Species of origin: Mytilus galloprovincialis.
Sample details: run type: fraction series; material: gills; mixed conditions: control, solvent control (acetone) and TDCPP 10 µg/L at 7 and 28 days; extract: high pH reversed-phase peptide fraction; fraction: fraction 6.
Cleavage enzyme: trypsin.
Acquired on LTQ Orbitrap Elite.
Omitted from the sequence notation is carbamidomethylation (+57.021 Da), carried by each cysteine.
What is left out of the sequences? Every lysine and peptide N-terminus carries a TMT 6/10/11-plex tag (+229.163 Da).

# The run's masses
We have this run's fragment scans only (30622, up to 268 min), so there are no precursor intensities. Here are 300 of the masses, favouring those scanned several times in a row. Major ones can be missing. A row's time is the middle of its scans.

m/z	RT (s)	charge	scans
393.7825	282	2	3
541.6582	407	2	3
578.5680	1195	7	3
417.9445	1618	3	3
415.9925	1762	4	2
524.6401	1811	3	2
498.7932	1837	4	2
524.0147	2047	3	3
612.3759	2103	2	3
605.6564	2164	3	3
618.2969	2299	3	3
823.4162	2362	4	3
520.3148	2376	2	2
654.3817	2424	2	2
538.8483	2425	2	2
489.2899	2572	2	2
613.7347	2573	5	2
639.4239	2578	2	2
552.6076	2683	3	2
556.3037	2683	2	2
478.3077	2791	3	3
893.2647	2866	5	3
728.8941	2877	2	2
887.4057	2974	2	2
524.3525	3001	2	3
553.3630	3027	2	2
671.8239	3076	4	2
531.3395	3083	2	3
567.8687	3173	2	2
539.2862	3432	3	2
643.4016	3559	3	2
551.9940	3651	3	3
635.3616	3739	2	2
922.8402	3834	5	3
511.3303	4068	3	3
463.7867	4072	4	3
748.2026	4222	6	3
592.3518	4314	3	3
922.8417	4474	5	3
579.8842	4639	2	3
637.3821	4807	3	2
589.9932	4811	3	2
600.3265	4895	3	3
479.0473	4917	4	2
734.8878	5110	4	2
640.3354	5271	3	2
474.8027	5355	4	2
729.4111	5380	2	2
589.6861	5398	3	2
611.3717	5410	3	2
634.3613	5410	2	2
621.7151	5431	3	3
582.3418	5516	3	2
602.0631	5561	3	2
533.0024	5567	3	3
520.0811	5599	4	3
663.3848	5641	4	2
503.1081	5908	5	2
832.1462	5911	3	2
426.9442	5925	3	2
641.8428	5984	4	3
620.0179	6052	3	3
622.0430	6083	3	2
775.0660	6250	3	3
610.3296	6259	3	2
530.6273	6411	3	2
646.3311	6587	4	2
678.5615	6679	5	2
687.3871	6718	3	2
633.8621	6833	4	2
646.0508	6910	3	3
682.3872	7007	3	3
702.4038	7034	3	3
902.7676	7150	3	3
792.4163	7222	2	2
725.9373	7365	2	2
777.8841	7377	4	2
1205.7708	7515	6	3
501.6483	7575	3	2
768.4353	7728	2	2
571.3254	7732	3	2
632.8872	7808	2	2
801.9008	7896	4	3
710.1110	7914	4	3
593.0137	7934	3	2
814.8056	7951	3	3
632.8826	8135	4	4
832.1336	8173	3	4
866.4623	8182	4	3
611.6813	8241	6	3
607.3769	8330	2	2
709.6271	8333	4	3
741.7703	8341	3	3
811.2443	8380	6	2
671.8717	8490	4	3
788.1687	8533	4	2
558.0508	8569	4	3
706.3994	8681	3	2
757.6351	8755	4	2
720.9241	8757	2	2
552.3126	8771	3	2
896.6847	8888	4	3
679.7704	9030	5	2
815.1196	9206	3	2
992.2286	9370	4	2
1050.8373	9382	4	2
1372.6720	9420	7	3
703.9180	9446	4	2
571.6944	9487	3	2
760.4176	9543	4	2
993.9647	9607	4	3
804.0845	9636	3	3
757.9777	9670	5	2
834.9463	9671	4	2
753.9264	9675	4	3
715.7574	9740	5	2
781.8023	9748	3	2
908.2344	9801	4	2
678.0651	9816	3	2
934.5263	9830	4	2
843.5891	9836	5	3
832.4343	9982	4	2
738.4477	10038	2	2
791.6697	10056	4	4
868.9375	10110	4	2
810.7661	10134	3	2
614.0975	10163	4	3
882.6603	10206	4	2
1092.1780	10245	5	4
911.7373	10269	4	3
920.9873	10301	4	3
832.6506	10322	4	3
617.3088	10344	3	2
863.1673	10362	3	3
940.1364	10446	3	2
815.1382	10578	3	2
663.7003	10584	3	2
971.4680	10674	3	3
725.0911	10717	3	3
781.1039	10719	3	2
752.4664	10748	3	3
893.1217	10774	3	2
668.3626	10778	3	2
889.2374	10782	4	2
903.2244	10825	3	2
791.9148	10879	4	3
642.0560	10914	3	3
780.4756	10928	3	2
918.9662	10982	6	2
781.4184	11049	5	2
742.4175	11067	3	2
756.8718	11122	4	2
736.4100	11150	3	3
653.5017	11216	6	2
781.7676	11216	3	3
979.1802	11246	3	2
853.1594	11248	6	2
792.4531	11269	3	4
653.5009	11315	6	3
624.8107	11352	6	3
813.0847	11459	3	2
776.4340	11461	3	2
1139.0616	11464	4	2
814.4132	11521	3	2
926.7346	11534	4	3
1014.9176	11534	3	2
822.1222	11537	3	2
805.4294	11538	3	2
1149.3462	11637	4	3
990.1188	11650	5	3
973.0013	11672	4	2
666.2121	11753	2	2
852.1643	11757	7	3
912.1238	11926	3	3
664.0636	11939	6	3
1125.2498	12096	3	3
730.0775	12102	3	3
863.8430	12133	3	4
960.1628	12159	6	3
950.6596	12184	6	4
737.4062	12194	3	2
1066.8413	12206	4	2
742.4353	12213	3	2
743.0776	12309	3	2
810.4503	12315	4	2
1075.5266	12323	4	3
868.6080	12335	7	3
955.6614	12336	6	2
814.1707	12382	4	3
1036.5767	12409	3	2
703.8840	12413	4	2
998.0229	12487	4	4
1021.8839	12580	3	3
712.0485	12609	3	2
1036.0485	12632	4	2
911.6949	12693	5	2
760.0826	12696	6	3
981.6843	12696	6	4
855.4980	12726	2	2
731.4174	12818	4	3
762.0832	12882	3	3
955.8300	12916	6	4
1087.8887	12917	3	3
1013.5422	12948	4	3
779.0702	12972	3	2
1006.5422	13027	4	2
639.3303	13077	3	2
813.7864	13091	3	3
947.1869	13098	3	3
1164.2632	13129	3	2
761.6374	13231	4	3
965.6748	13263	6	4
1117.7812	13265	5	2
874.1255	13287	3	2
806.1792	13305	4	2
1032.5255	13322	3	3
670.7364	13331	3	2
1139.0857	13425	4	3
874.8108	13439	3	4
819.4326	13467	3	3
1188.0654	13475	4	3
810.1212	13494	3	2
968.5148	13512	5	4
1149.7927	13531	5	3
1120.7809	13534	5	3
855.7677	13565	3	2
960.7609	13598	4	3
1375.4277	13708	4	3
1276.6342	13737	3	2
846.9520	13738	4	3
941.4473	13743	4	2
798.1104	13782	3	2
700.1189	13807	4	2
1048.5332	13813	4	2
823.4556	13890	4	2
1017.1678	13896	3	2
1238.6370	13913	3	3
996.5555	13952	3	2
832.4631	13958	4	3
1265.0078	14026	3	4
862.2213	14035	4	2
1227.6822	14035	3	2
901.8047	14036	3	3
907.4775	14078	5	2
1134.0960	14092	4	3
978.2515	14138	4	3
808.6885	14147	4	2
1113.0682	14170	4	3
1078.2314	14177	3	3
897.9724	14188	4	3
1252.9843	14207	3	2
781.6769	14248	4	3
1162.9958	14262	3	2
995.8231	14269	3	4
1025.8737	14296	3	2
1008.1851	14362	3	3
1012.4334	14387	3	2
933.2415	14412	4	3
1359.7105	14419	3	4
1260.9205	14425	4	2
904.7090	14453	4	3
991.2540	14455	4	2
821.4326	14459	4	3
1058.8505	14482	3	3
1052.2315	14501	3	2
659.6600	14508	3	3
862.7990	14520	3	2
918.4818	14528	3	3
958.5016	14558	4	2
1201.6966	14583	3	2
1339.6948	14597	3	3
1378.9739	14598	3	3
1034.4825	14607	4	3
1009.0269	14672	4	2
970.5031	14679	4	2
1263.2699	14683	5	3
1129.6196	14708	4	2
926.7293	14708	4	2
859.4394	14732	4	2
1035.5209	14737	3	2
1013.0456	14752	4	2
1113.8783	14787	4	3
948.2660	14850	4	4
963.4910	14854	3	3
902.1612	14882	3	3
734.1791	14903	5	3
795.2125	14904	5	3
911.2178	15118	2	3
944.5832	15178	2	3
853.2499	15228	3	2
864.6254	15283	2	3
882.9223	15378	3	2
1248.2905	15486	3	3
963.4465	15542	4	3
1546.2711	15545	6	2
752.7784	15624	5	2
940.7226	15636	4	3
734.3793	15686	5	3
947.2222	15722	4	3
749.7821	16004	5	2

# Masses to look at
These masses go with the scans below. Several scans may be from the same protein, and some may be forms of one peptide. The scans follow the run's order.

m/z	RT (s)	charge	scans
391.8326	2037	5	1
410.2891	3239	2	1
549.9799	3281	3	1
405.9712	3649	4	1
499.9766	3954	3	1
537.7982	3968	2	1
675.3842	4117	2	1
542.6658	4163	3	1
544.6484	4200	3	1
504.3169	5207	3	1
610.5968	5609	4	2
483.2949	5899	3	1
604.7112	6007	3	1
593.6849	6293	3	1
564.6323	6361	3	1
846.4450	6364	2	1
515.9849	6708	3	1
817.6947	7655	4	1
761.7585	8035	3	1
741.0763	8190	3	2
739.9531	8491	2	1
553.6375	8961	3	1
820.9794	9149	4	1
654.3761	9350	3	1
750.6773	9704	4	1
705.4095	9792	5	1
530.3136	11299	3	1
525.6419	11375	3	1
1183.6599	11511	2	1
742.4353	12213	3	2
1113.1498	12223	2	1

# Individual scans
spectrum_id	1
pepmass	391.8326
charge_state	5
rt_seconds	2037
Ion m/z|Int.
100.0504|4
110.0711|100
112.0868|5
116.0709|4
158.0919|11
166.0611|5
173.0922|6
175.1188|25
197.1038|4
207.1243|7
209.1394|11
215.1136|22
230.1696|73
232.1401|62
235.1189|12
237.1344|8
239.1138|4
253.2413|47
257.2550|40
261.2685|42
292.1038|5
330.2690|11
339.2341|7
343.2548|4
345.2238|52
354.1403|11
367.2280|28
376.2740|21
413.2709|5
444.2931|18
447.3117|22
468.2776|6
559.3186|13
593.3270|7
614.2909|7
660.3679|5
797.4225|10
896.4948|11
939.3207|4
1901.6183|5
Candidate peptides:
1) HTKPHVHTDVIGR 99%
Source protein: Uncharacterized protein (MGAL_10B021404, A0A8B6H4Z9)
Annotated peaks: 110.0711 = immonium H | 112.0868 = immonium R-NH3 | 158.0919 = y1-NH3 | 175.1188 = y1 | 207.1243 = PH-CO internal | 209.1394 = HV-CO internal | 215.1136 = y2-NH3 | 230.1696 = cleaved tag | 232.1401 = y2 | 235.1189 = PH internal | 237.1344 = HV internal | 239.1138 = HT internal | 339.2341 = a1 | 345.2238 = y3 | 354.1403 = HTD internal | 367.2280 = b1 | 413.2709 = b3++ | 444.2931 = y4 | 468.2776 = b2 | 559.3186 = y5 | 660.3679 = y6 | 797.4225 = y7 | 896.4948 = y8

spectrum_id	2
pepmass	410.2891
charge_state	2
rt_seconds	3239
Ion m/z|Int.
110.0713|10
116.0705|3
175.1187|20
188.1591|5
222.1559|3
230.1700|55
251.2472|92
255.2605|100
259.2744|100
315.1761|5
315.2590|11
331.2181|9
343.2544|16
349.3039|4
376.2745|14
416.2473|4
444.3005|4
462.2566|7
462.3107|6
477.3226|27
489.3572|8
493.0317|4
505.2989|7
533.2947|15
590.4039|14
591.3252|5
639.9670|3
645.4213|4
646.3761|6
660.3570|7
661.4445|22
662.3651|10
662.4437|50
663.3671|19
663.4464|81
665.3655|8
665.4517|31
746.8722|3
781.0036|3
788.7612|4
Candidate peptides: none found

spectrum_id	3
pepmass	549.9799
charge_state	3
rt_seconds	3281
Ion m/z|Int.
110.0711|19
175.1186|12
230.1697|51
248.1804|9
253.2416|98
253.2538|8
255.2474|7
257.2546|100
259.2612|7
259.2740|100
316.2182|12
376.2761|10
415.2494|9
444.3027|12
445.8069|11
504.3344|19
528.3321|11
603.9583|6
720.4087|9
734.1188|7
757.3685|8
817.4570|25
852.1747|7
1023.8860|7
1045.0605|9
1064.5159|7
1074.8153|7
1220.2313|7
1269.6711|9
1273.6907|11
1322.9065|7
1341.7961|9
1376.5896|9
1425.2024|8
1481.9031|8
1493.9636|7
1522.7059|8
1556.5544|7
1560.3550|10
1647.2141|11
Candidate peptides:
1) NALM(ox)RPTDAGK 90%
Source protein: Uncharacterized protein (MGAL_10B021404, A0A8B6H4Z9)
Annotated peaks: 230.1697 = cleaved tag | 316.2182 = a1 | 376.2761 = y1 | 415.2494 = b2 | 504.3344 = y3 | 528.3321 = b3 | 720.4087 = y5 | 817.4570 = y6

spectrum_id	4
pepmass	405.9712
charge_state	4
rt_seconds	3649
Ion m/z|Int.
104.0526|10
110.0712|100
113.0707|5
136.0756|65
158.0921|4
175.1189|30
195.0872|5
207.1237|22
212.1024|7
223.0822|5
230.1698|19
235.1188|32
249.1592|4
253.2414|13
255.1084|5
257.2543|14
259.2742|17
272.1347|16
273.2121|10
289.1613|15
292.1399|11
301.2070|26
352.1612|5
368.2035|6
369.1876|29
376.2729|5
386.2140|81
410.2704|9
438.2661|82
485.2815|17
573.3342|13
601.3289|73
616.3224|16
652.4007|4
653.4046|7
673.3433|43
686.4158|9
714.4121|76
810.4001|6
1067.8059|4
Candidate peptides:
1) AHYIPHGMVPNR 99%
Source protein: Uncharacterized protein (MGAL_10B021404, A0A8B6H4Z9)
Annotated peaks: 104.0526 = immonium M | 110.0712 = immonium H | 136.0756 = immonium Y | 158.0921 = y1-NH3 | 175.1189 = y1 | 195.0872 = HG internal | 207.1237 = PH-CO internal | 212.1024 = PN internal | 230.1698 = cleaved tag | 235.1188 = PH internal | 272.1347 = y2-NH3 | 273.2121 = a1 | 289.1613 = y2 | 292.1399 = PHG internal | 301.2070 = b1 | 368.2035 = y3-H2O | 369.1876 = y3-NH3 | 386.2140 = y3 | 410.2704 = a2 | 438.2661 = b2 | 485.2815 = y4 | 573.3342 = a3 | 601.3289 = b3 | 616.3224 = y5 | 673.3433 = y6 | 686.4158 = a4 | 714.4121 = b4 | 810.4001 = y7

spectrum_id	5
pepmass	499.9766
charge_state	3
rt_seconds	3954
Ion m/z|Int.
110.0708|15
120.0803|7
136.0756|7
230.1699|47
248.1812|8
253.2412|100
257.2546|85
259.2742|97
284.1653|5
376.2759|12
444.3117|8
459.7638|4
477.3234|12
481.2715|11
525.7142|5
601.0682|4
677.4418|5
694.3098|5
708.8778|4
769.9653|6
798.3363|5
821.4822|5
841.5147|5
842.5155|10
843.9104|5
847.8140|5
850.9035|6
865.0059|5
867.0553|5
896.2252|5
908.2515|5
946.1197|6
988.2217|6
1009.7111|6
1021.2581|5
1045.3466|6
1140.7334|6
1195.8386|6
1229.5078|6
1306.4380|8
Candidate peptides:
1) HNVIQTVTK 90%
Source protein: Uncharacterized protein (MGAL_10B021404, A0A8B6H4Z9)
Annotated peaks: 110.0708 = immonium H | 230.1699 = cleaved tag | 376.2759 = y1 | 477.3234 = y2 | 481.2715 = b2 | 677.4418 = y4 | 821.4822 = b5

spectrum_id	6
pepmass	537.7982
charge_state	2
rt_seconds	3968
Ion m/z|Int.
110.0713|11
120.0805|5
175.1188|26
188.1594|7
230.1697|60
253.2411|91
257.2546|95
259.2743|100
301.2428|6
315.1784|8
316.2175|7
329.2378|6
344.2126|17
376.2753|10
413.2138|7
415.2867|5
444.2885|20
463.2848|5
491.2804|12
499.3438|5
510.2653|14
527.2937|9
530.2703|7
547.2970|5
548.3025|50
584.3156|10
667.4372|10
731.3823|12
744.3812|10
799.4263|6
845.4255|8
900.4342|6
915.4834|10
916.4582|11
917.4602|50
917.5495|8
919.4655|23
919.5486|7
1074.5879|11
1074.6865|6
Candidate peptides:
1) NFGPPGTR 99%
Source protein: Dynein heavy chain, axonemal (MGAL_10B063050, A0A8B6DPS1)
Annotated peaks: 120.0805 = immonium F | 175.1188 = y1 | 230.1697 = cleaved tag | 315.1784 = y3-H2O | 316.2175 = a1 | 344.2126 = b1 | 413.2138 = y4-NH3 | 463.2848 = a2 | 491.2804 = b2 | 510.2653 = y5-NH3 | 527.2937 = y5 | 548.3025 = b3 | 584.3156 = y6 | 731.3823 = y7 | 799.4263 = b6 | 1074.5879 = prec

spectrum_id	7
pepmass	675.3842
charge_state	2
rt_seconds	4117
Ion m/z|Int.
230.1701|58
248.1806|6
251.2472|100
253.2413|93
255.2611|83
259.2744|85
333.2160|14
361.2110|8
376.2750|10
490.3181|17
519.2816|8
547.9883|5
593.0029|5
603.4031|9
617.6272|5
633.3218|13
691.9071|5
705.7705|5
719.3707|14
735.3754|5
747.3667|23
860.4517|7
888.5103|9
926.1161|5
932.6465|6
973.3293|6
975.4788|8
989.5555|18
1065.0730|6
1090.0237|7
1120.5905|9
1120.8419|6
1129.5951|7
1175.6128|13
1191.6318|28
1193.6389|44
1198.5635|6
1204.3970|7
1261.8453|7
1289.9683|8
Candidate peptides:
1) MTGNNINK 99%
Source protein: Dynein heavy chain, axonemal (MGAL_10B063050, A0A8B6DPS1)
Annotated peaks: 230.1701 = cleaved tag | 333.2160 = a1 | 361.2110 = b1 | 376.2750 = y1 | 490.3181 = y2 | 519.2816 = b3 | 603.4031 = y3 | 633.3218 = b4 | 719.3707 = a5 | 747.3667 = b5 | 860.4517 = b6 | 888.5103 = y6 | 989.5555 = y7

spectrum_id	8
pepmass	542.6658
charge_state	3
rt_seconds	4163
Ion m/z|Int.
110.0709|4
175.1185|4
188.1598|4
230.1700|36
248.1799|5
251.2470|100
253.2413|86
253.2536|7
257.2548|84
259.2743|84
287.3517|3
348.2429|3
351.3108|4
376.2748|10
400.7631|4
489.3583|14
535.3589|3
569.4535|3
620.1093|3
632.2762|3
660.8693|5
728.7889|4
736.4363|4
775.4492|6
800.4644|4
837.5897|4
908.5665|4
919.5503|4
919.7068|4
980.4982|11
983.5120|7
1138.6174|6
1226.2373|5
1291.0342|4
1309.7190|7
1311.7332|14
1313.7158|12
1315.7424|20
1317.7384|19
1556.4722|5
Candidate peptides:
1) TKYGNDLK 90%
Source protein: Dynein heavy chain, axonemal (MGAL_10B063050, A0A8B6DPS1)
Annotated peaks: 230.1700 = cleaved tag | 376.2748 = y1 | 489.3583 = y2 | 775.4492 = y5 | 908.5665 = b4

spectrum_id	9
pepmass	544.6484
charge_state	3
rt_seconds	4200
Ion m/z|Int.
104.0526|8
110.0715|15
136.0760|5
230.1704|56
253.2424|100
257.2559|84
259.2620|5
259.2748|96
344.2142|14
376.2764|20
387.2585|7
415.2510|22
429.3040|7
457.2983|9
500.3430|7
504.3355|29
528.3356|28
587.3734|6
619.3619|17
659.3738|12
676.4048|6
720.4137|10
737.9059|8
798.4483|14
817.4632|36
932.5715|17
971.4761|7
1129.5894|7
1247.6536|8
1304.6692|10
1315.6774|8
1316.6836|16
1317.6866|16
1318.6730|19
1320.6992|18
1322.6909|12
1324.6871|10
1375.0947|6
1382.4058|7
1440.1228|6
Against scan 3, this peptide measures about 15.99 Da lighter. The peaks in common include scan 3's b2, b3, y1, y3, y5 and y6.
Candidate peptides:
1) NALMRPTDAGK 99%
Source protein: Uncharacterized protein (MGAL_10B021404, A0A8B6H4Z9)
Annotated peaks: 104.0526 = immonium M | 230.1704 = cleaved tag | 344.2142 = b1 | 376.2764 = y1 | 387.2585 = a2 | 415.2510 = b2 | 500.3430 = a3 | 504.3355 = y3 | 528.3356 = b3 | 619.3619 = y4 | 659.3738 = b4 | 720.4137 = y5 | 798.4483 = b5-NH3 | 817.4632 = y6

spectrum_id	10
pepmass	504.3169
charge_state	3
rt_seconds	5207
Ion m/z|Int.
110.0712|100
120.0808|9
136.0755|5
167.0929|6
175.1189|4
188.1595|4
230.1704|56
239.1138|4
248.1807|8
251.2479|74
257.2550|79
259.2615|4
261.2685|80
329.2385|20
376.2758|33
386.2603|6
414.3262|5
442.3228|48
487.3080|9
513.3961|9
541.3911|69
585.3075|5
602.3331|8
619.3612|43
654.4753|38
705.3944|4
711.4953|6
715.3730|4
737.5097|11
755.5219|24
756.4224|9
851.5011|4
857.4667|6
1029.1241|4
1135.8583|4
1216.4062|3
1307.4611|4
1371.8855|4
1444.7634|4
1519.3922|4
Candidate peptides:
1) VLVLTHNEK 99%
Source protein: Enhancer of mRNA-decapping protein 4 (MGAL_10B064160, A0A8B6DVG0)
Annotated peaks: 110.0712 = immonium H | 230.1704 = cleaved tag | 239.1138 = TH internal | 329.2385 = b1 | 376.2758 = y1 | 414.3262 = a2 | 442.3228 = b2 | 487.3080 = y2-H2O | 513.3961 = a3 | 541.3911 = b3 | 602.3331 = y3-NH3 | 619.3612 = y3 | 654.4753 = b4 | 737.5097 = b5-H2O | 755.5219 = b5 | 756.4224 = y4 | 857.4667 = y5

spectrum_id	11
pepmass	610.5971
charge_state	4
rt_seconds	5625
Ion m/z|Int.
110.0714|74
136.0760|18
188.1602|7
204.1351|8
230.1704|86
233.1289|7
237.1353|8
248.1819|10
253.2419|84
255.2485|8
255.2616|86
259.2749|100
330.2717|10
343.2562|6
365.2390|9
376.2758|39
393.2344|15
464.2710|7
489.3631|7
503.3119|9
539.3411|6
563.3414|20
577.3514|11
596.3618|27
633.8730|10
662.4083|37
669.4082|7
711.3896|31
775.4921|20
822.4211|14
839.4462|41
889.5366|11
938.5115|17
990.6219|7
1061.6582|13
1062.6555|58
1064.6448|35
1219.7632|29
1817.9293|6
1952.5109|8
Candidate peptides:
1) YPASKPYVHVQDGYK 99%
Source protein: Uncharacterized protein (MGAL_10B021404, A0A8B6H4Z9)
Annotated peaks: 110.0714 = immonium H | 136.0760 = immonium Y | 230.1704 = cleaved tag | 365.2390 = a1 | 376.2758 = y1 | 393.2344 = b1 | 503.3119 = b5++ | 539.3411 = y2 | 596.3618 = y3 | 711.3896 = y4 | 822.4211 = y5-NH3 | 839.4462 = y5 | 938.5115 = y6

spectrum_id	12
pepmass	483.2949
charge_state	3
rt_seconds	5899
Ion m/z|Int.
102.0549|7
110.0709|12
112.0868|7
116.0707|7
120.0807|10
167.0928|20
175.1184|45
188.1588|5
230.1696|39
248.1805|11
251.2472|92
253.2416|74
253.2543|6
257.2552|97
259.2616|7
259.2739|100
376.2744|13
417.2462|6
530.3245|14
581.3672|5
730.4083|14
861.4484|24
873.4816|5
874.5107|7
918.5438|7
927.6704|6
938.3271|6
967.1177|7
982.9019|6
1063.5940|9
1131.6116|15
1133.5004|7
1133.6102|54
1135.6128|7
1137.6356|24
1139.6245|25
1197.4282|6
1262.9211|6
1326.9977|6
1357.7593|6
Candidate peptides:
1) KMAELLER 90%
Source protein: a variant or close relative of Dynein heavy chain, axonemal (MGAL_10B063050, A0A8B6DPS1)
Annotated peaks: 102.0549 = immonium E | 112.0868 = immonium R-NH3 | 175.1184 = y1 | 230.1696 = cleaved tag | 417.2462 = y3 | 530.3245 = y4 | 730.4083 = y6 | 861.4484 = y7 | 918.5438 = b4

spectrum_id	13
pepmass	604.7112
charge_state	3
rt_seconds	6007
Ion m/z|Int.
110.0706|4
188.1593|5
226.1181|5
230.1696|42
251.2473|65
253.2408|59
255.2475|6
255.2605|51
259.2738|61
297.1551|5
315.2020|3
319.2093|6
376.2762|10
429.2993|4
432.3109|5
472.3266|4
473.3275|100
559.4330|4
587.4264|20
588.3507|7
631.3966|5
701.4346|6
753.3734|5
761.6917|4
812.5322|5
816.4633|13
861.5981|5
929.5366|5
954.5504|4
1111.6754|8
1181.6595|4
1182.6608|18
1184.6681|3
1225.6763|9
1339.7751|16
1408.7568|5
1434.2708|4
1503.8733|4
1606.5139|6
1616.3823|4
Candidate peptides:
1) KPQAIDLDPK 99%
Source protein: Dynein heavy chain, axonemal (MGAL_10B063050, A0A8B6DPS1)
Annotated peaks: 230.1696 = cleaved tag | 297.1551 = PQA internal | 376.2762 = y1 | 473.3275 = y2 | 559.4330 = a1 | 587.4264 = b1 | 588.3507 = y3 | 701.4346 = y4 | 812.5322 = b3 | 816.4633 = y5 | 929.5366 = y6 | 1111.6754 = b6 | 1225.6763 = y9 | 1339.7751 = b8

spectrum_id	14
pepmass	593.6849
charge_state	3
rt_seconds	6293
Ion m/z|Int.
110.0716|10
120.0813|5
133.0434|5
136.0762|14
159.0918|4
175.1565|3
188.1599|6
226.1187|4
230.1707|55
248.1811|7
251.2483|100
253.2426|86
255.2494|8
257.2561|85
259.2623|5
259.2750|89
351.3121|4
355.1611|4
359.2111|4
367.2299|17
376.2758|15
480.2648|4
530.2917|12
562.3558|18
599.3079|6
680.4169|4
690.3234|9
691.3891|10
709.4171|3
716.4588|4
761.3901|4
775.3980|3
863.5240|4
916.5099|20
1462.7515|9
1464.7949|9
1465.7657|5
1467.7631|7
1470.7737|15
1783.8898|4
Candidate peptides:
1) EKFPQEWK 90%
Source protein: Dynein heavy chain, axonemal (MGAL_10B063050, A0A8B6DPS1)
Annotated peaks: 120.0813 = immonium F | 159.0918 = immonium W | 230.1707 = cleaved tag | 359.2111 = b1 | 376.2758 = y1 | 562.3558 = y2 | 691.3891 = y3 | 716.4588 = b2 | 863.5240 = b3 | 916.5099 = y5

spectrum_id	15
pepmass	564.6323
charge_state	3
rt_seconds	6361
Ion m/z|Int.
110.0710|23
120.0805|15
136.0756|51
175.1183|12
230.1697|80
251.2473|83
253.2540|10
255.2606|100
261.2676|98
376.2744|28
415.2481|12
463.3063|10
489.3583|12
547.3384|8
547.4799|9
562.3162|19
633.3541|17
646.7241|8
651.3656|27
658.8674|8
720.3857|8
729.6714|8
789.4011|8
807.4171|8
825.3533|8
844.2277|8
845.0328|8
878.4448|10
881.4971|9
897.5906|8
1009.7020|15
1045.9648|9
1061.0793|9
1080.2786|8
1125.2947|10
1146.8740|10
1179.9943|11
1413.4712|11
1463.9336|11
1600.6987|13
Candidate peptides:
1) QGFASSAYGMSK 99%
Source protein: carbonyl reductase (NADPH) (MGAL_10B091038, A0A8B6FN73)
Annotated peaks: 120.0805 = immonium F | 136.0756 = immonium Y | 230.1697 = cleaved tag | 376.2744 = y1 | 415.2481 = b2 | 463.3063 = y2 | 562.3162 = b3 | 633.3541 = b4 | 651.3656 = y4 | 720.3857 = b5 | 789.4011 = b6-H2O | 807.4171 = b6

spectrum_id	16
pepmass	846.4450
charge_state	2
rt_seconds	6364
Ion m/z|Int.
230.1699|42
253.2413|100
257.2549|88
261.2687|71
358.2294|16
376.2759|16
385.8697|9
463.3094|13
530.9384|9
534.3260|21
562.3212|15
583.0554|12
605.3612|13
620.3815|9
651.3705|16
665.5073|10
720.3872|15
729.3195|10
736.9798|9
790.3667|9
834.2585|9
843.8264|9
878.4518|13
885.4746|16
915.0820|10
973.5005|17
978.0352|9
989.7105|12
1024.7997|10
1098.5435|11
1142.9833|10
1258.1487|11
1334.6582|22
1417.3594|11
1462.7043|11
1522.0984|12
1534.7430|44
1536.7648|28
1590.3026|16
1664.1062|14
The same neutral mass as scan 15, at another charge and at about the same time. The peaks in common include scan 15's b3, b5, y1, y2 and y4.
Candidate peptides:
1) QGFASSAYGMSK 99%
Source protein: carbonyl reductase (NADPH) (MGAL_10B091038, A0A8B6FN73)
Annotated peaks: 230.1699 = cleaved tag | 358.2294 = b1 | 376.2759 = y1 | 463.3094 = y2 | 534.3260 = a3 | 562.3212 = b3 | 651.3705 = y4 | 720.3872 = b5 | 878.4518 = b7 | 885.4746 = y6 | 1098.5435 = b9 | 1334.6582 = y11

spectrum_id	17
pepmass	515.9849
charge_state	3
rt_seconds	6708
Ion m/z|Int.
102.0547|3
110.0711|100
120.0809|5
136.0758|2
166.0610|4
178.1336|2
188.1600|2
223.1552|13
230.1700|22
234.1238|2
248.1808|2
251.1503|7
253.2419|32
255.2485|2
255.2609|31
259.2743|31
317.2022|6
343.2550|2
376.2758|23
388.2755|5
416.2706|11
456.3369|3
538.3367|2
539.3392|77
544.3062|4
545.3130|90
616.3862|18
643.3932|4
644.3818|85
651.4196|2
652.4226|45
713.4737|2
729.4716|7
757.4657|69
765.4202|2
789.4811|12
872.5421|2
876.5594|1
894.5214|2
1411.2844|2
Candidate peptides:
1) SVEVLHIYK 99%
Source protein: Dynein heavy chain, axonemal (MGAL_10B063050, A0A8B6DPS1)
Annotated peaks: 102.0547 = immonium E | 110.0711 = immonium H | 136.0758 = immonium Y | 223.1552 = LH-CO internal | 230.1700 = cleaved tag | 251.1503 = LH internal | 317.2022 = b1 | 376.2758 = y1 | 388.2755 = a2 | 416.2706 = b2 | 539.3392 = y2 | 545.3130 = b3 | 616.3862 = a4 | 644.3818 = b4 | 652.4226 = y3 | 729.4716 = a5 | 757.4657 = b5 | 789.4811 = y4 | 894.5214 = b6

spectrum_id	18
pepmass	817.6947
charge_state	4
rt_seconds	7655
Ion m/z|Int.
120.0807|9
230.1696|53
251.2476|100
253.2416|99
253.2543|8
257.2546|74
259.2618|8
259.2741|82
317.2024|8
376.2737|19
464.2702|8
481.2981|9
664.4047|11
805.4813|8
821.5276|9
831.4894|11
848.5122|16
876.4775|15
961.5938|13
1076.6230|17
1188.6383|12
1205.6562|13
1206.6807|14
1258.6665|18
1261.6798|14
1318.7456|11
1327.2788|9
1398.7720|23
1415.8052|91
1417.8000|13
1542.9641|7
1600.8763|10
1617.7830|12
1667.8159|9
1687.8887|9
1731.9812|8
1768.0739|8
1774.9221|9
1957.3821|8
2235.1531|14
Candidate peptides:
1) SFKPDNQAFSSGQPLEDLTTNRK 99%
Source protein: Uncharacterized protein (MGAL_10B021404, A0A8B6H4Z9)
Annotated peaks: 120.0807 = immonium F | 230.1696 = cleaved tag | 317.2024 = b1 | 376.2737 = y1 | 464.2702 = b2 | 481.2981 = y6++ | 821.5276 = b3 | 831.4894 = y5-NH3 | 848.5122 = y5 | 961.5938 = y6 | 1076.6230 = y7 | 1188.6383 = y8-NH3 | 1205.6562 = y8 | 1258.6665 = b7-NH3 | 1318.7456 = y9 | 1398.7720 = y10-NH3 | 1415.8052 = y10 | 1600.8763 = y12 | 1687.8887 = y13 | 1774.9221 = y14 | 2235.1531 = y18

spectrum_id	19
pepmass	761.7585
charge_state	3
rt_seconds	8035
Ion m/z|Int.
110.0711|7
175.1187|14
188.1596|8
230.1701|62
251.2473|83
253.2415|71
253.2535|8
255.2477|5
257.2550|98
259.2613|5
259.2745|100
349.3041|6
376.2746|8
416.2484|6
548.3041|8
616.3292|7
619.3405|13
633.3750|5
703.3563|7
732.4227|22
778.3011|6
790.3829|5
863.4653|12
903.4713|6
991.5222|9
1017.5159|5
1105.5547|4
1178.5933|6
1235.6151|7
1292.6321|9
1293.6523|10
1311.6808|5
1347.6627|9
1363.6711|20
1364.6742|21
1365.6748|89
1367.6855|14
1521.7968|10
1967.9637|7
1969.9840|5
Candidate peptides:
1) WAESISNFKEQEK 90%
Source protein: a variant or close relative of Dynein heavy chain, axonemal (MGAL_10B063050, A0A8B6DPS1)
Annotated peaks: 230.1701 = cleaved tag | 376.2746 = y1 | 416.2484 = b1 | 616.3292 = b3 | 633.3750 = y3 | 703.3563 = b4 | 903.4713 = b6 | 1017.5159 = b7

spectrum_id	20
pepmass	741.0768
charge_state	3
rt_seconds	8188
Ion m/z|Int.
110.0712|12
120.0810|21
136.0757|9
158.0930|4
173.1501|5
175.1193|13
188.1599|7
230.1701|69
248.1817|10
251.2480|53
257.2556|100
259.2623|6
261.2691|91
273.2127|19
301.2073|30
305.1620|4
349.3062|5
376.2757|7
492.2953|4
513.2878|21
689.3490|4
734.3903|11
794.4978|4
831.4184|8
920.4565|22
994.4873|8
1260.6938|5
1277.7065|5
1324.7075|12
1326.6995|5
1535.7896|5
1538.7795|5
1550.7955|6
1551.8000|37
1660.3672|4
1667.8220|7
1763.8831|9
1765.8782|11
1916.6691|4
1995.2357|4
Candidate peptides:
1) APN(deam)GNFLKGEQNGLFR 98%
Source protein: Fascin (MGAL_10B027908, A0A8B6FU64)
Annotated peaks: 120.0810 = immonium F | 158.0930 = y1-NH3 | 175.1193 = y1 | 230.1701 = cleaved tag | 273.2127 = a1 | 301.2073 = b1 | 305.1620 = y2-NH3 | 492.2953 = y4 | 513.2878 = b3 | 734.3903 = y6 | 831.4184 = b6 | 920.4565 = y8 | 1260.6938 = y9-NH3 | 1277.7065 = y9

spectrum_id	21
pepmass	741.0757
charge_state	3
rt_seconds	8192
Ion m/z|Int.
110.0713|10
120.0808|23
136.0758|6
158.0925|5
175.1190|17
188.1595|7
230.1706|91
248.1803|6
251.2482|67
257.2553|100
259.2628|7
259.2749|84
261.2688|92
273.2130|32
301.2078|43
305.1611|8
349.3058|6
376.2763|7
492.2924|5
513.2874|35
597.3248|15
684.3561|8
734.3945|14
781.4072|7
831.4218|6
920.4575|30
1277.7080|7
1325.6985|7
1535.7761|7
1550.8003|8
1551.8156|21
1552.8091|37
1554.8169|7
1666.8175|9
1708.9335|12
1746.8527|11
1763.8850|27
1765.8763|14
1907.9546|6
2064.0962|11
Same precursor as scan 20 and at about the same time. Shared peaks include that scan's b1, b3, b6, y1, y4, y6, y8 and y9.
Candidate peptides:
1) APN(deam)GNFLKGEQNGLFR 98%
Source protein: Fascin (MGAL_10B027908, A0A8B6FU64)
Annotated peaks: 120.0808 = immonium F | 158.0925 = y1-NH3 | 175.1190 = y1 | 230.1706 = cleaved tag | 273.2130 = a1 | 301.2078 = b1 | 305.1611 = y2-NH3 | 492.2924 = y4 | 513.2874 = b3 | 684.3561 = b5 | 734.3945 = y6 | 831.4218 = b6 | 920.4575 = y8 | 1277.7080 = y9 | 1708.9335 = y13

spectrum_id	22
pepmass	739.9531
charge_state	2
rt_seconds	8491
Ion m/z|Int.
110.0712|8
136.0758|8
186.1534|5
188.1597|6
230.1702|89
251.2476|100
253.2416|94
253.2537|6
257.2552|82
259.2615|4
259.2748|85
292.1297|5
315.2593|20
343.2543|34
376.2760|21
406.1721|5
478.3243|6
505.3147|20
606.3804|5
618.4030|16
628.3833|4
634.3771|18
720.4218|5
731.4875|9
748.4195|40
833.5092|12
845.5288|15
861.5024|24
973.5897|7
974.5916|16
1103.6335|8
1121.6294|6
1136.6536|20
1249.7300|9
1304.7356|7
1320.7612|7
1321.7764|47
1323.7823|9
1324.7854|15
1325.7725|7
Candidate peptides:
1) LYQNLLEK 99%
Source protein: Dynein heavy chain, axonemal (MGAL_10B063050, A0A8B6DPS1)
Annotated peaks: 136.0758 = immonium Y | 230.1702 = cleaved tag | 315.2593 = a1 | 343.2543 = b1 | 376.2760 = y1 | 406.1721 = YQN internal | 478.3243 = a2 | 505.3147 = y2 | 606.3804 = a3 | 618.4030 = y3 | 634.3771 = b3 | 720.4218 = a4 | 731.4875 = y4 | 748.4195 = b4 | 833.5092 = a5 | 845.5288 = y5 | 861.5024 = b5 | 973.5897 = y6 | 974.5916 = b6 | 1103.6335 = b7 | 1136.6536 = y7

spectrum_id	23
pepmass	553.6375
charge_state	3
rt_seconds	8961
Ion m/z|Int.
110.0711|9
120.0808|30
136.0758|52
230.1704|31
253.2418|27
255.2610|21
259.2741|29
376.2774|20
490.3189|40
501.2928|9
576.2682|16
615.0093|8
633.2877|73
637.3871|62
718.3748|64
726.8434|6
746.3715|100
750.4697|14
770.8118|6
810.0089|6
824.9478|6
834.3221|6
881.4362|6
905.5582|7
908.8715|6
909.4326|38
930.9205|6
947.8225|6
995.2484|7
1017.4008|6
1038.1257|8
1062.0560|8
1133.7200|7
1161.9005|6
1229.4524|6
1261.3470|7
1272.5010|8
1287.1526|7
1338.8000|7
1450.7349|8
Candidate peptides:
1) ACN(deam)GLYIFNK 98%
Source protein: Fascin (MGAL_10B027908, A0A8B6FU64)
Annotated peaks: 120.0808 = immonium F | 136.0758 = immonium Y | 230.1704 = cleaved tag | 376.2774 = y1 | 490.3189 = y2 | 576.2682 = b3 | 633.2877 = b4 | 637.3871 = y3 | 718.3748 = a5 | 746.3715 = b5 | 750.4697 = y4 | 881.4362 = a6 | 909.4326 = b6

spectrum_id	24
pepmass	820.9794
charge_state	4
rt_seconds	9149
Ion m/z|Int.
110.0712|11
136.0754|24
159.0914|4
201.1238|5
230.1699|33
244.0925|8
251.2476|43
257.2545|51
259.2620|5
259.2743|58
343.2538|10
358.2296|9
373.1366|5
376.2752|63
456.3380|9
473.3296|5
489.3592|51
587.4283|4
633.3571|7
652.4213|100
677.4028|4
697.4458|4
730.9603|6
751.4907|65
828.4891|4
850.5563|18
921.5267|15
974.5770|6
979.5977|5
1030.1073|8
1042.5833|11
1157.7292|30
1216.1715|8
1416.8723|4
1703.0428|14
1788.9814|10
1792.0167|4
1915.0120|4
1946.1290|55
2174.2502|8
Candidate peptides:
1) KKQTWTLEQDLNEEVVYIK 99%
Source protein: Fascin (MGAL_10B027908, A0A8B6FU64)
Annotated peaks: 136.0754 = immonium Y | 159.0914 = immonium W | 230.1699 = cleaved tag | 244.0925 = QD internal | 373.1366 = EQD internal | 376.2752 = y1 | 489.3592 = y2 | 587.4283 = b1 | 652.4213 = y3 | 730.9603 = b6++ | 751.4907 = y4 | 850.5563 = y5 | 979.5977 = y6 | 1030.1073 = b11++ | 1216.1715 = b14++ | 1703.0428 = b8 | 1946.1290 = b10

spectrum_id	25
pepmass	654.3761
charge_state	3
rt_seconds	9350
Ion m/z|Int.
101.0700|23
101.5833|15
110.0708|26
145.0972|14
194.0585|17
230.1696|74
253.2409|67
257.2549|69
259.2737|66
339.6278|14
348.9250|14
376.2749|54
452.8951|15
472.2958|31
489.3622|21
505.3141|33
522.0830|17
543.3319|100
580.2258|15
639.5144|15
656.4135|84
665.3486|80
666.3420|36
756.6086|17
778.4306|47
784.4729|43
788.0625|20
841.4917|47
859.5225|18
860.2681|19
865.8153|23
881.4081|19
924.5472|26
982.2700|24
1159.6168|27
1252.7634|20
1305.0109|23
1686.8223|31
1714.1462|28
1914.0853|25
Candidate peptides:
1) LEALQGQLTLCEK 50%
2) LEAIQGQLTLCEK 50%
The sequence fits with Ile and with Leu.
Source protein: Dynein heavy chain, axonemal (MGAL_10B063050, A0A8B6DPS1)
Annotated peaks for the leading candidate: 101.0700 = immonium Q | 230.1696 = cleaved tag | 376.2749 = y1 | 472.2958 = b2 | 505.3141 = y2 | 543.3319 = b3 | 656.4135 = b4 | 665.3486 = y3 | 778.4306 = y4 | 784.4729 = b5 | 841.4917 = b6

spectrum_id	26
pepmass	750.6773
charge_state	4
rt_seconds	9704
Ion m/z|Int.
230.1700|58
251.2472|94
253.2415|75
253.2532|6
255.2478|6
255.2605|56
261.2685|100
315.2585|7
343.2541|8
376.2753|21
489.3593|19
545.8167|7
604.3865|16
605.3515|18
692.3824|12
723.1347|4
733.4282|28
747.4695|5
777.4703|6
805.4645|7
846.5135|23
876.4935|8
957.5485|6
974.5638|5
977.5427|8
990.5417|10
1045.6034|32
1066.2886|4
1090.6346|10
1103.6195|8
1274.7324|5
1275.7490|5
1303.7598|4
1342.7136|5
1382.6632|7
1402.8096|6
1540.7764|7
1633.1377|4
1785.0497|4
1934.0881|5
Candidate peptides:
1) LFDSLANLKFEEDDKGNK 90%
Source protein: Dynein heavy chain, axonemal (MGAL_10B063050, A0A8B6DPS1)
Annotated peaks: 230.1700 = cleaved tag | 315.2585 = a1 | 343.2541 = b1 | 376.2753 = y1 | 605.3515 = b3 | 692.3824 = b4 | 777.4703 = a5 | 805.4645 = b5 | 876.4935 = b6 | 990.5417 = b7 | 1103.6195 = b8
Likely interfering peptide: KCTELIAQLEDLK/3 at m/z 750.11, with 489.3593 = y2 | 604.3865 = y3 | 733.4282 = y4 | 846.5135 = y5 | 977.5427 = b4 | 1045.6034 = y7 | 1090.6346 = b5 | 1402.8096 = b8

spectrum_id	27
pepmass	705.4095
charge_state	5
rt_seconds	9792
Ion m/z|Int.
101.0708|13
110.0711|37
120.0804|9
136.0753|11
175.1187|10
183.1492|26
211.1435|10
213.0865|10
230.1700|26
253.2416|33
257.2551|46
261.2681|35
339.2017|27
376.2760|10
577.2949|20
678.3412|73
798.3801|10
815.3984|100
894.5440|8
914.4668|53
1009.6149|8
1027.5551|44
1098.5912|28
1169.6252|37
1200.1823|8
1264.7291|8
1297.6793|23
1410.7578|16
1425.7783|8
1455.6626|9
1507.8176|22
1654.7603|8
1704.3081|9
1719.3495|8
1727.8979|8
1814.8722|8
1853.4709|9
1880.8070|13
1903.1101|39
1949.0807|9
Candidate peptides:
1) KIEKFELDPDIPLQAALVHTAETTR 99%
Source protein: a variant or close relative of Dynein heavy chain, axonemal (MGAL_10B063050, A0A8B6DPS1)
Annotated peaks: 101.0708 = immonium Q | 110.0711 = immonium H | 120.0804 = immonium F | 175.1187 = y1 | 183.1492 = IP-CO internal | 211.1435 = IP internal | 213.0865 = DP internal | 230.1700 = cleaved tag | 339.2017 = PLQ internal | 577.2949 = y5 | 678.3412 = y6 | 798.3801 = y7-NH3 | 815.3984 = y7 | 894.5440 = b9++ | 914.4668 = y8 | 1027.5551 = y9 | 1098.5912 = y10 | 1169.6252 = y11 | 1297.6793 = y12 | 1410.7578 = y13 | 1507.8176 = y14 | 1903.1101 = b10

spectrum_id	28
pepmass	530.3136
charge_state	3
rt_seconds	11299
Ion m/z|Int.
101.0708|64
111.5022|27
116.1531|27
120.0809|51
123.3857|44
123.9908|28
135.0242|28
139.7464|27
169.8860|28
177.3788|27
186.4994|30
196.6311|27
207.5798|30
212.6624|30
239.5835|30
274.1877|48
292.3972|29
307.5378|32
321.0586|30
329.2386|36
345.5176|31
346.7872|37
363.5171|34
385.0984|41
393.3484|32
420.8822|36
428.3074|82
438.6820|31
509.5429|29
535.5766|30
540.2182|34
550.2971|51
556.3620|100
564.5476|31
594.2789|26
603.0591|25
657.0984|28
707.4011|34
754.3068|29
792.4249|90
Candidate peptides:
1) VVQLQELFEVR 99%
Source protein: Dynein heavy chain, axonemal (MGAL_10B063050, A0A8B6DPS1)
Annotated peaks: 101.0708 = immonium Q | 120.0809 = immonium F | 274.1877 = y2 | 329.2386 = b1 | 428.3074 = b2 | 550.2971 = y4 | 556.3620 = b3 | 792.4249 = y6

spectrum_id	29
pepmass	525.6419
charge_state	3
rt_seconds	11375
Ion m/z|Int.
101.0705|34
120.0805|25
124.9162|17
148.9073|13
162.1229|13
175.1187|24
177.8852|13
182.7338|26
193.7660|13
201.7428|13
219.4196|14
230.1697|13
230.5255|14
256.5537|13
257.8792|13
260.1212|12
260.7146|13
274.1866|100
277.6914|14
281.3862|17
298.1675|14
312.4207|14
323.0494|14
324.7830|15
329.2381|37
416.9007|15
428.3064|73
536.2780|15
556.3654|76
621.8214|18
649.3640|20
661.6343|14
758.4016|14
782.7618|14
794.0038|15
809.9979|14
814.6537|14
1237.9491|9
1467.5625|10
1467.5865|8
Candidate peptides:
1) VVQLQELFDVR 99%
Source protein: a variant or close relative of Dynein heavy chain, axonemal (MGAL_10B063050, A0A8B6DPS1)
Annotated peaks: 101.0705 = immonium Q | 120.0805 = immonium F | 175.1187 = y1 | 230.1697 = cleaved tag | 274.1866 = y2 | 329.2381 = b1 | 428.3064 = b2 | 536.2780 = y4 | 556.3654 = b3 | 649.3640 = y5

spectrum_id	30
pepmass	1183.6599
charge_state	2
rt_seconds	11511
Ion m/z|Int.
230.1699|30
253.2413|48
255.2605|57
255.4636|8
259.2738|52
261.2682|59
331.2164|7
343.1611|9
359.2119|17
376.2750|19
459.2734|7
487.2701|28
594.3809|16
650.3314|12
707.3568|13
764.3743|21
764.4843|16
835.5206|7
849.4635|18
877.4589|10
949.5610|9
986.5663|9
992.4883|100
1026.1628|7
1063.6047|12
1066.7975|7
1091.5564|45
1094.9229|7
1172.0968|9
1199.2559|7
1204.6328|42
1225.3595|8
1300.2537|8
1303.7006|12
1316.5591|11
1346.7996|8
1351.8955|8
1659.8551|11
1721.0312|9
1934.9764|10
Candidate peptides:
1) EQYGGIDVLVNNAGIAFK 99%
Source protein: carbonyl reductase (NADPH) (MGAL_10B091038, A0A8B6FN73)
Annotated peaks: 230.1699 = cleaved tag | 331.2164 = a1 | 343.1611 = GGID internal | 359.2119 = b1 | 376.2750 = y1 | 459.2734 = a2 | 487.2701 = b2 | 594.3809 = y3 | 650.3314 = b3 | 707.3568 = b4 | 764.3743 = b5 | 764.4843 = y5 | 835.5206 = y6 | 849.4635 = a6 | 877.4589 = b6 | 949.5610 = y7 | 992.4883 = b7 | 1063.6047 = y8 | 1091.5564 = b8 | 1204.6328 = b9 | 1303.7006 = b10 | 1659.8551 = b14

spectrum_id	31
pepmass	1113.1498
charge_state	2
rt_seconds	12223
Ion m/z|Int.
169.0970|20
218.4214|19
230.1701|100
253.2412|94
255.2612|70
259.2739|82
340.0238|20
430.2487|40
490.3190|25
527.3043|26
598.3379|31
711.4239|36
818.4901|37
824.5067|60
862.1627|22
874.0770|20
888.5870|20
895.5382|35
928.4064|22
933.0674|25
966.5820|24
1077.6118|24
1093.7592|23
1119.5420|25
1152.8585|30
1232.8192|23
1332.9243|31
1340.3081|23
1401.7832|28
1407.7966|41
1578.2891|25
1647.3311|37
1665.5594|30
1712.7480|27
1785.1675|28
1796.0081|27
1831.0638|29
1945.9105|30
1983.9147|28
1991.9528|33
Candidate peptides:
1) AEPALLAAQEALNTLNK 99%
Source protein: Dynein heavy chain, axonemal (MGAL_10B063050, A0A8B6DPS1)
Annotated peaks: 230.1701 = cleaved tag | 430.2487 = b2 | 490.3190 = y2 | 527.3043 = b3 | 598.3379 = b4 | 711.4239 = b5 | 818.4901 = y5 | 824.5067 = b6 | 895.5382 = b7 | 966.5820 = b8 | 1077.6118 = b9-NH3 | 1401.7832 = y11 | 1407.7966 = b12

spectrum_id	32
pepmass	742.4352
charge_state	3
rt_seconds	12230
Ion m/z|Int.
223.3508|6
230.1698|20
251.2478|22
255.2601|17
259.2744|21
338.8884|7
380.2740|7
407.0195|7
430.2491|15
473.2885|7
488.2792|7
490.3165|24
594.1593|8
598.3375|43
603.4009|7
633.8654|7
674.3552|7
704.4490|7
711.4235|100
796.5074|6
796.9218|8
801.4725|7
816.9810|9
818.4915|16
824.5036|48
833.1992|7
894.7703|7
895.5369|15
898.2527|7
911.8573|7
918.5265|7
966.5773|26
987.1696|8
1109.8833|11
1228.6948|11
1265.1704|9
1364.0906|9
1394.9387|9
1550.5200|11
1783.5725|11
Same neutral mass as scan 31, at another charge and at about the same time. The peaks in common include that scan's b2, b4, b5, b6, b7, b8, y2 and y5.
Candidate peptides:
1) AEPALLAAQEALNTLNK 99%
Source protein: Dynein heavy chain, axonemal (MGAL_10B063050, A0A8B6DPS1)
Annotated peaks: 230.1698 = cleaved tag | 430.2491 = b2 | 473.2885 = y2-NH3 | 490.3165 = y2 | 598.3375 = b4 | 603.4009 = y3 | 704.4490 = y4 | 711.4235 = b5 | 796.5074 = a6 | 801.4725 = y5-NH3 | 818.4915 = y5 | 824.5036 = b6 | 895.5369 = b7 | 966.5773 = b8

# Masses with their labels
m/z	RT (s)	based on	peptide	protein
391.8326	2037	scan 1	HTKPHVHTDVIGR	Uncharacterized protein (A0A8B6H4Z9)
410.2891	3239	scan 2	unlabelled	-
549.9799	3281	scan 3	NALM(ox)RPTDAGK	Uncharacterized protein (A0A8B6H4Z9)
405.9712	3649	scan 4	AHYIPHGMVPNR	Uncharacterized protein (A0A8B6H4Z9)
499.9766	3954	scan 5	HNVIQTVTK	Uncharacterized protein (A0A8B6H4Z9)
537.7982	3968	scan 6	NFGPPGTR	Dynein heavy chain, axonemal (A0A8B6DPS1)
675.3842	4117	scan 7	MTGNNINK	Dynein heavy chain, axonemal (A0A8B6DPS1)
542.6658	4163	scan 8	TKYGNDLK	Dynein heavy chain, axonemal (A0A8B6DPS1)
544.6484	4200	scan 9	NALMRPTDAGK	Uncharacterized protein (A0A8B6H4Z9)
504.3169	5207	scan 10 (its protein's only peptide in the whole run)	VLVLTHNEK	Enhancer of mRNA-decapping protein 4 (A0A8B6DVG0) (rests on one peptide)
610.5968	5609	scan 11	YPASKPYVHVQDGYK	Uncharacterized protein (A0A8B6H4Z9)
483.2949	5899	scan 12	KMAELLER	a variant or close relative of Dynein heavy chain, axonemal (A0A8B6DPS1)
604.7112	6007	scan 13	KPQAIDLDPK	Dynein heavy chain, axonemal (A0A8B6DPS1)
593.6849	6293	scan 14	EKFPQEWK	Dynein heavy chain, axonemal (A0A8B6DPS1)
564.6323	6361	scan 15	QGFASSAYGMSK	carbonyl reductase (NADPH) (A0A8B6FN73)
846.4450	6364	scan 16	QGFASSAYGMSK	carbonyl reductase (NADPH) (A0A8B6FN73)
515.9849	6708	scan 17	SVEVLHIYK	Dynein heavy chain, axonemal (A0A8B6DPS1)
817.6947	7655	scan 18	SFKPDNQAFSSGQPLEDLTTNRK	Uncharacterized protein (A0A8B6H4Z9)
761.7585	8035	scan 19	WAESISNFKEQEK	a variant or close relative of Dynein heavy chain, axonemal (A0A8B6DPS1)
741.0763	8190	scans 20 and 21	APN(deam)GNFLKGEQNGLFR	Fascin (A0A8B6FU64)
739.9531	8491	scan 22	LYQNLLEK	Dynein heavy chain, axonemal (A0A8B6DPS1)
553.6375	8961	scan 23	ACN(deam)GLYIFNK	Fascin (A0A8B6FU64)
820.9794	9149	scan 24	KKQTWTLEQDLNEEVVYIK	Fascin (A0A8B6FU64)
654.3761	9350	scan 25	LEALQGQLTLCEK (I or L uncertain)	Dynein heavy chain, axonemal (A0A8B6DPS1)
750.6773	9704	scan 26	LFDSLANLKFEEDDKGNK	Dynein heavy chain, axonemal (A0A8B6DPS1)
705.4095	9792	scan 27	KIEKFELDPDIPLQAALVHTAETTR	a variant or close relative of Dynein heavy chain, axonemal (A0A8B6DPS1)
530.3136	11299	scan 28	VVQLQELFEVR	Dynein heavy chain, axonemal (A0A8B6DPS1)
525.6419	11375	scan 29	VVQLQELFDVR	a variant or close relative of Dynein heavy chain, axonemal (A0A8B6DPS1)
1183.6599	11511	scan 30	EQYGGIDVLVNNAGIAFK	carbonyl reductase (NADPH) (A0A8B6FN73)
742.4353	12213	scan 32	AEPALLAAQEALNTLNK	Dynein heavy chain, axonemal (A0A8B6DPS1)
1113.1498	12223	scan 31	AEPALLAAQEALNTLNK	Dynein heavy chain, axonemal (A0A8B6DPS1)

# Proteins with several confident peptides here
- Scans 1, 3, 4, 5, 9, 11 and 18: 6 peptides of Uncharacterized protein (MGAL_10B021404, A0A8B6H4Z9). These scans cover residues 13-25, 250-272, 277-291, 315-325, 372-383 and 431-439 of its 449 residues.
- Scans 6, 7, 8, 12, 13, 14, 17, 19, 22, 25, 26, 27, 28, 29, 31 and 32: 15 peptides of Dynein heavy chain, axonemal (MGAL_10B063050, A0A8B6DPS1) or of its close relatives.
- Scans 15, 16 and 30: 2 peptides of carbonyl reductase (NADPH) (MGAL_10B091038, A0A8B6FN73). These scans cover residues 77-94 and 185-196 of its 275 residues.
- Scans 20, 21, 23 and 24: 3 peptides of Fascin (MGAL_10B027908, A0A8B6FU64). These scans cover residues 45-63, 354-363 and 473-488 of its 502 residues.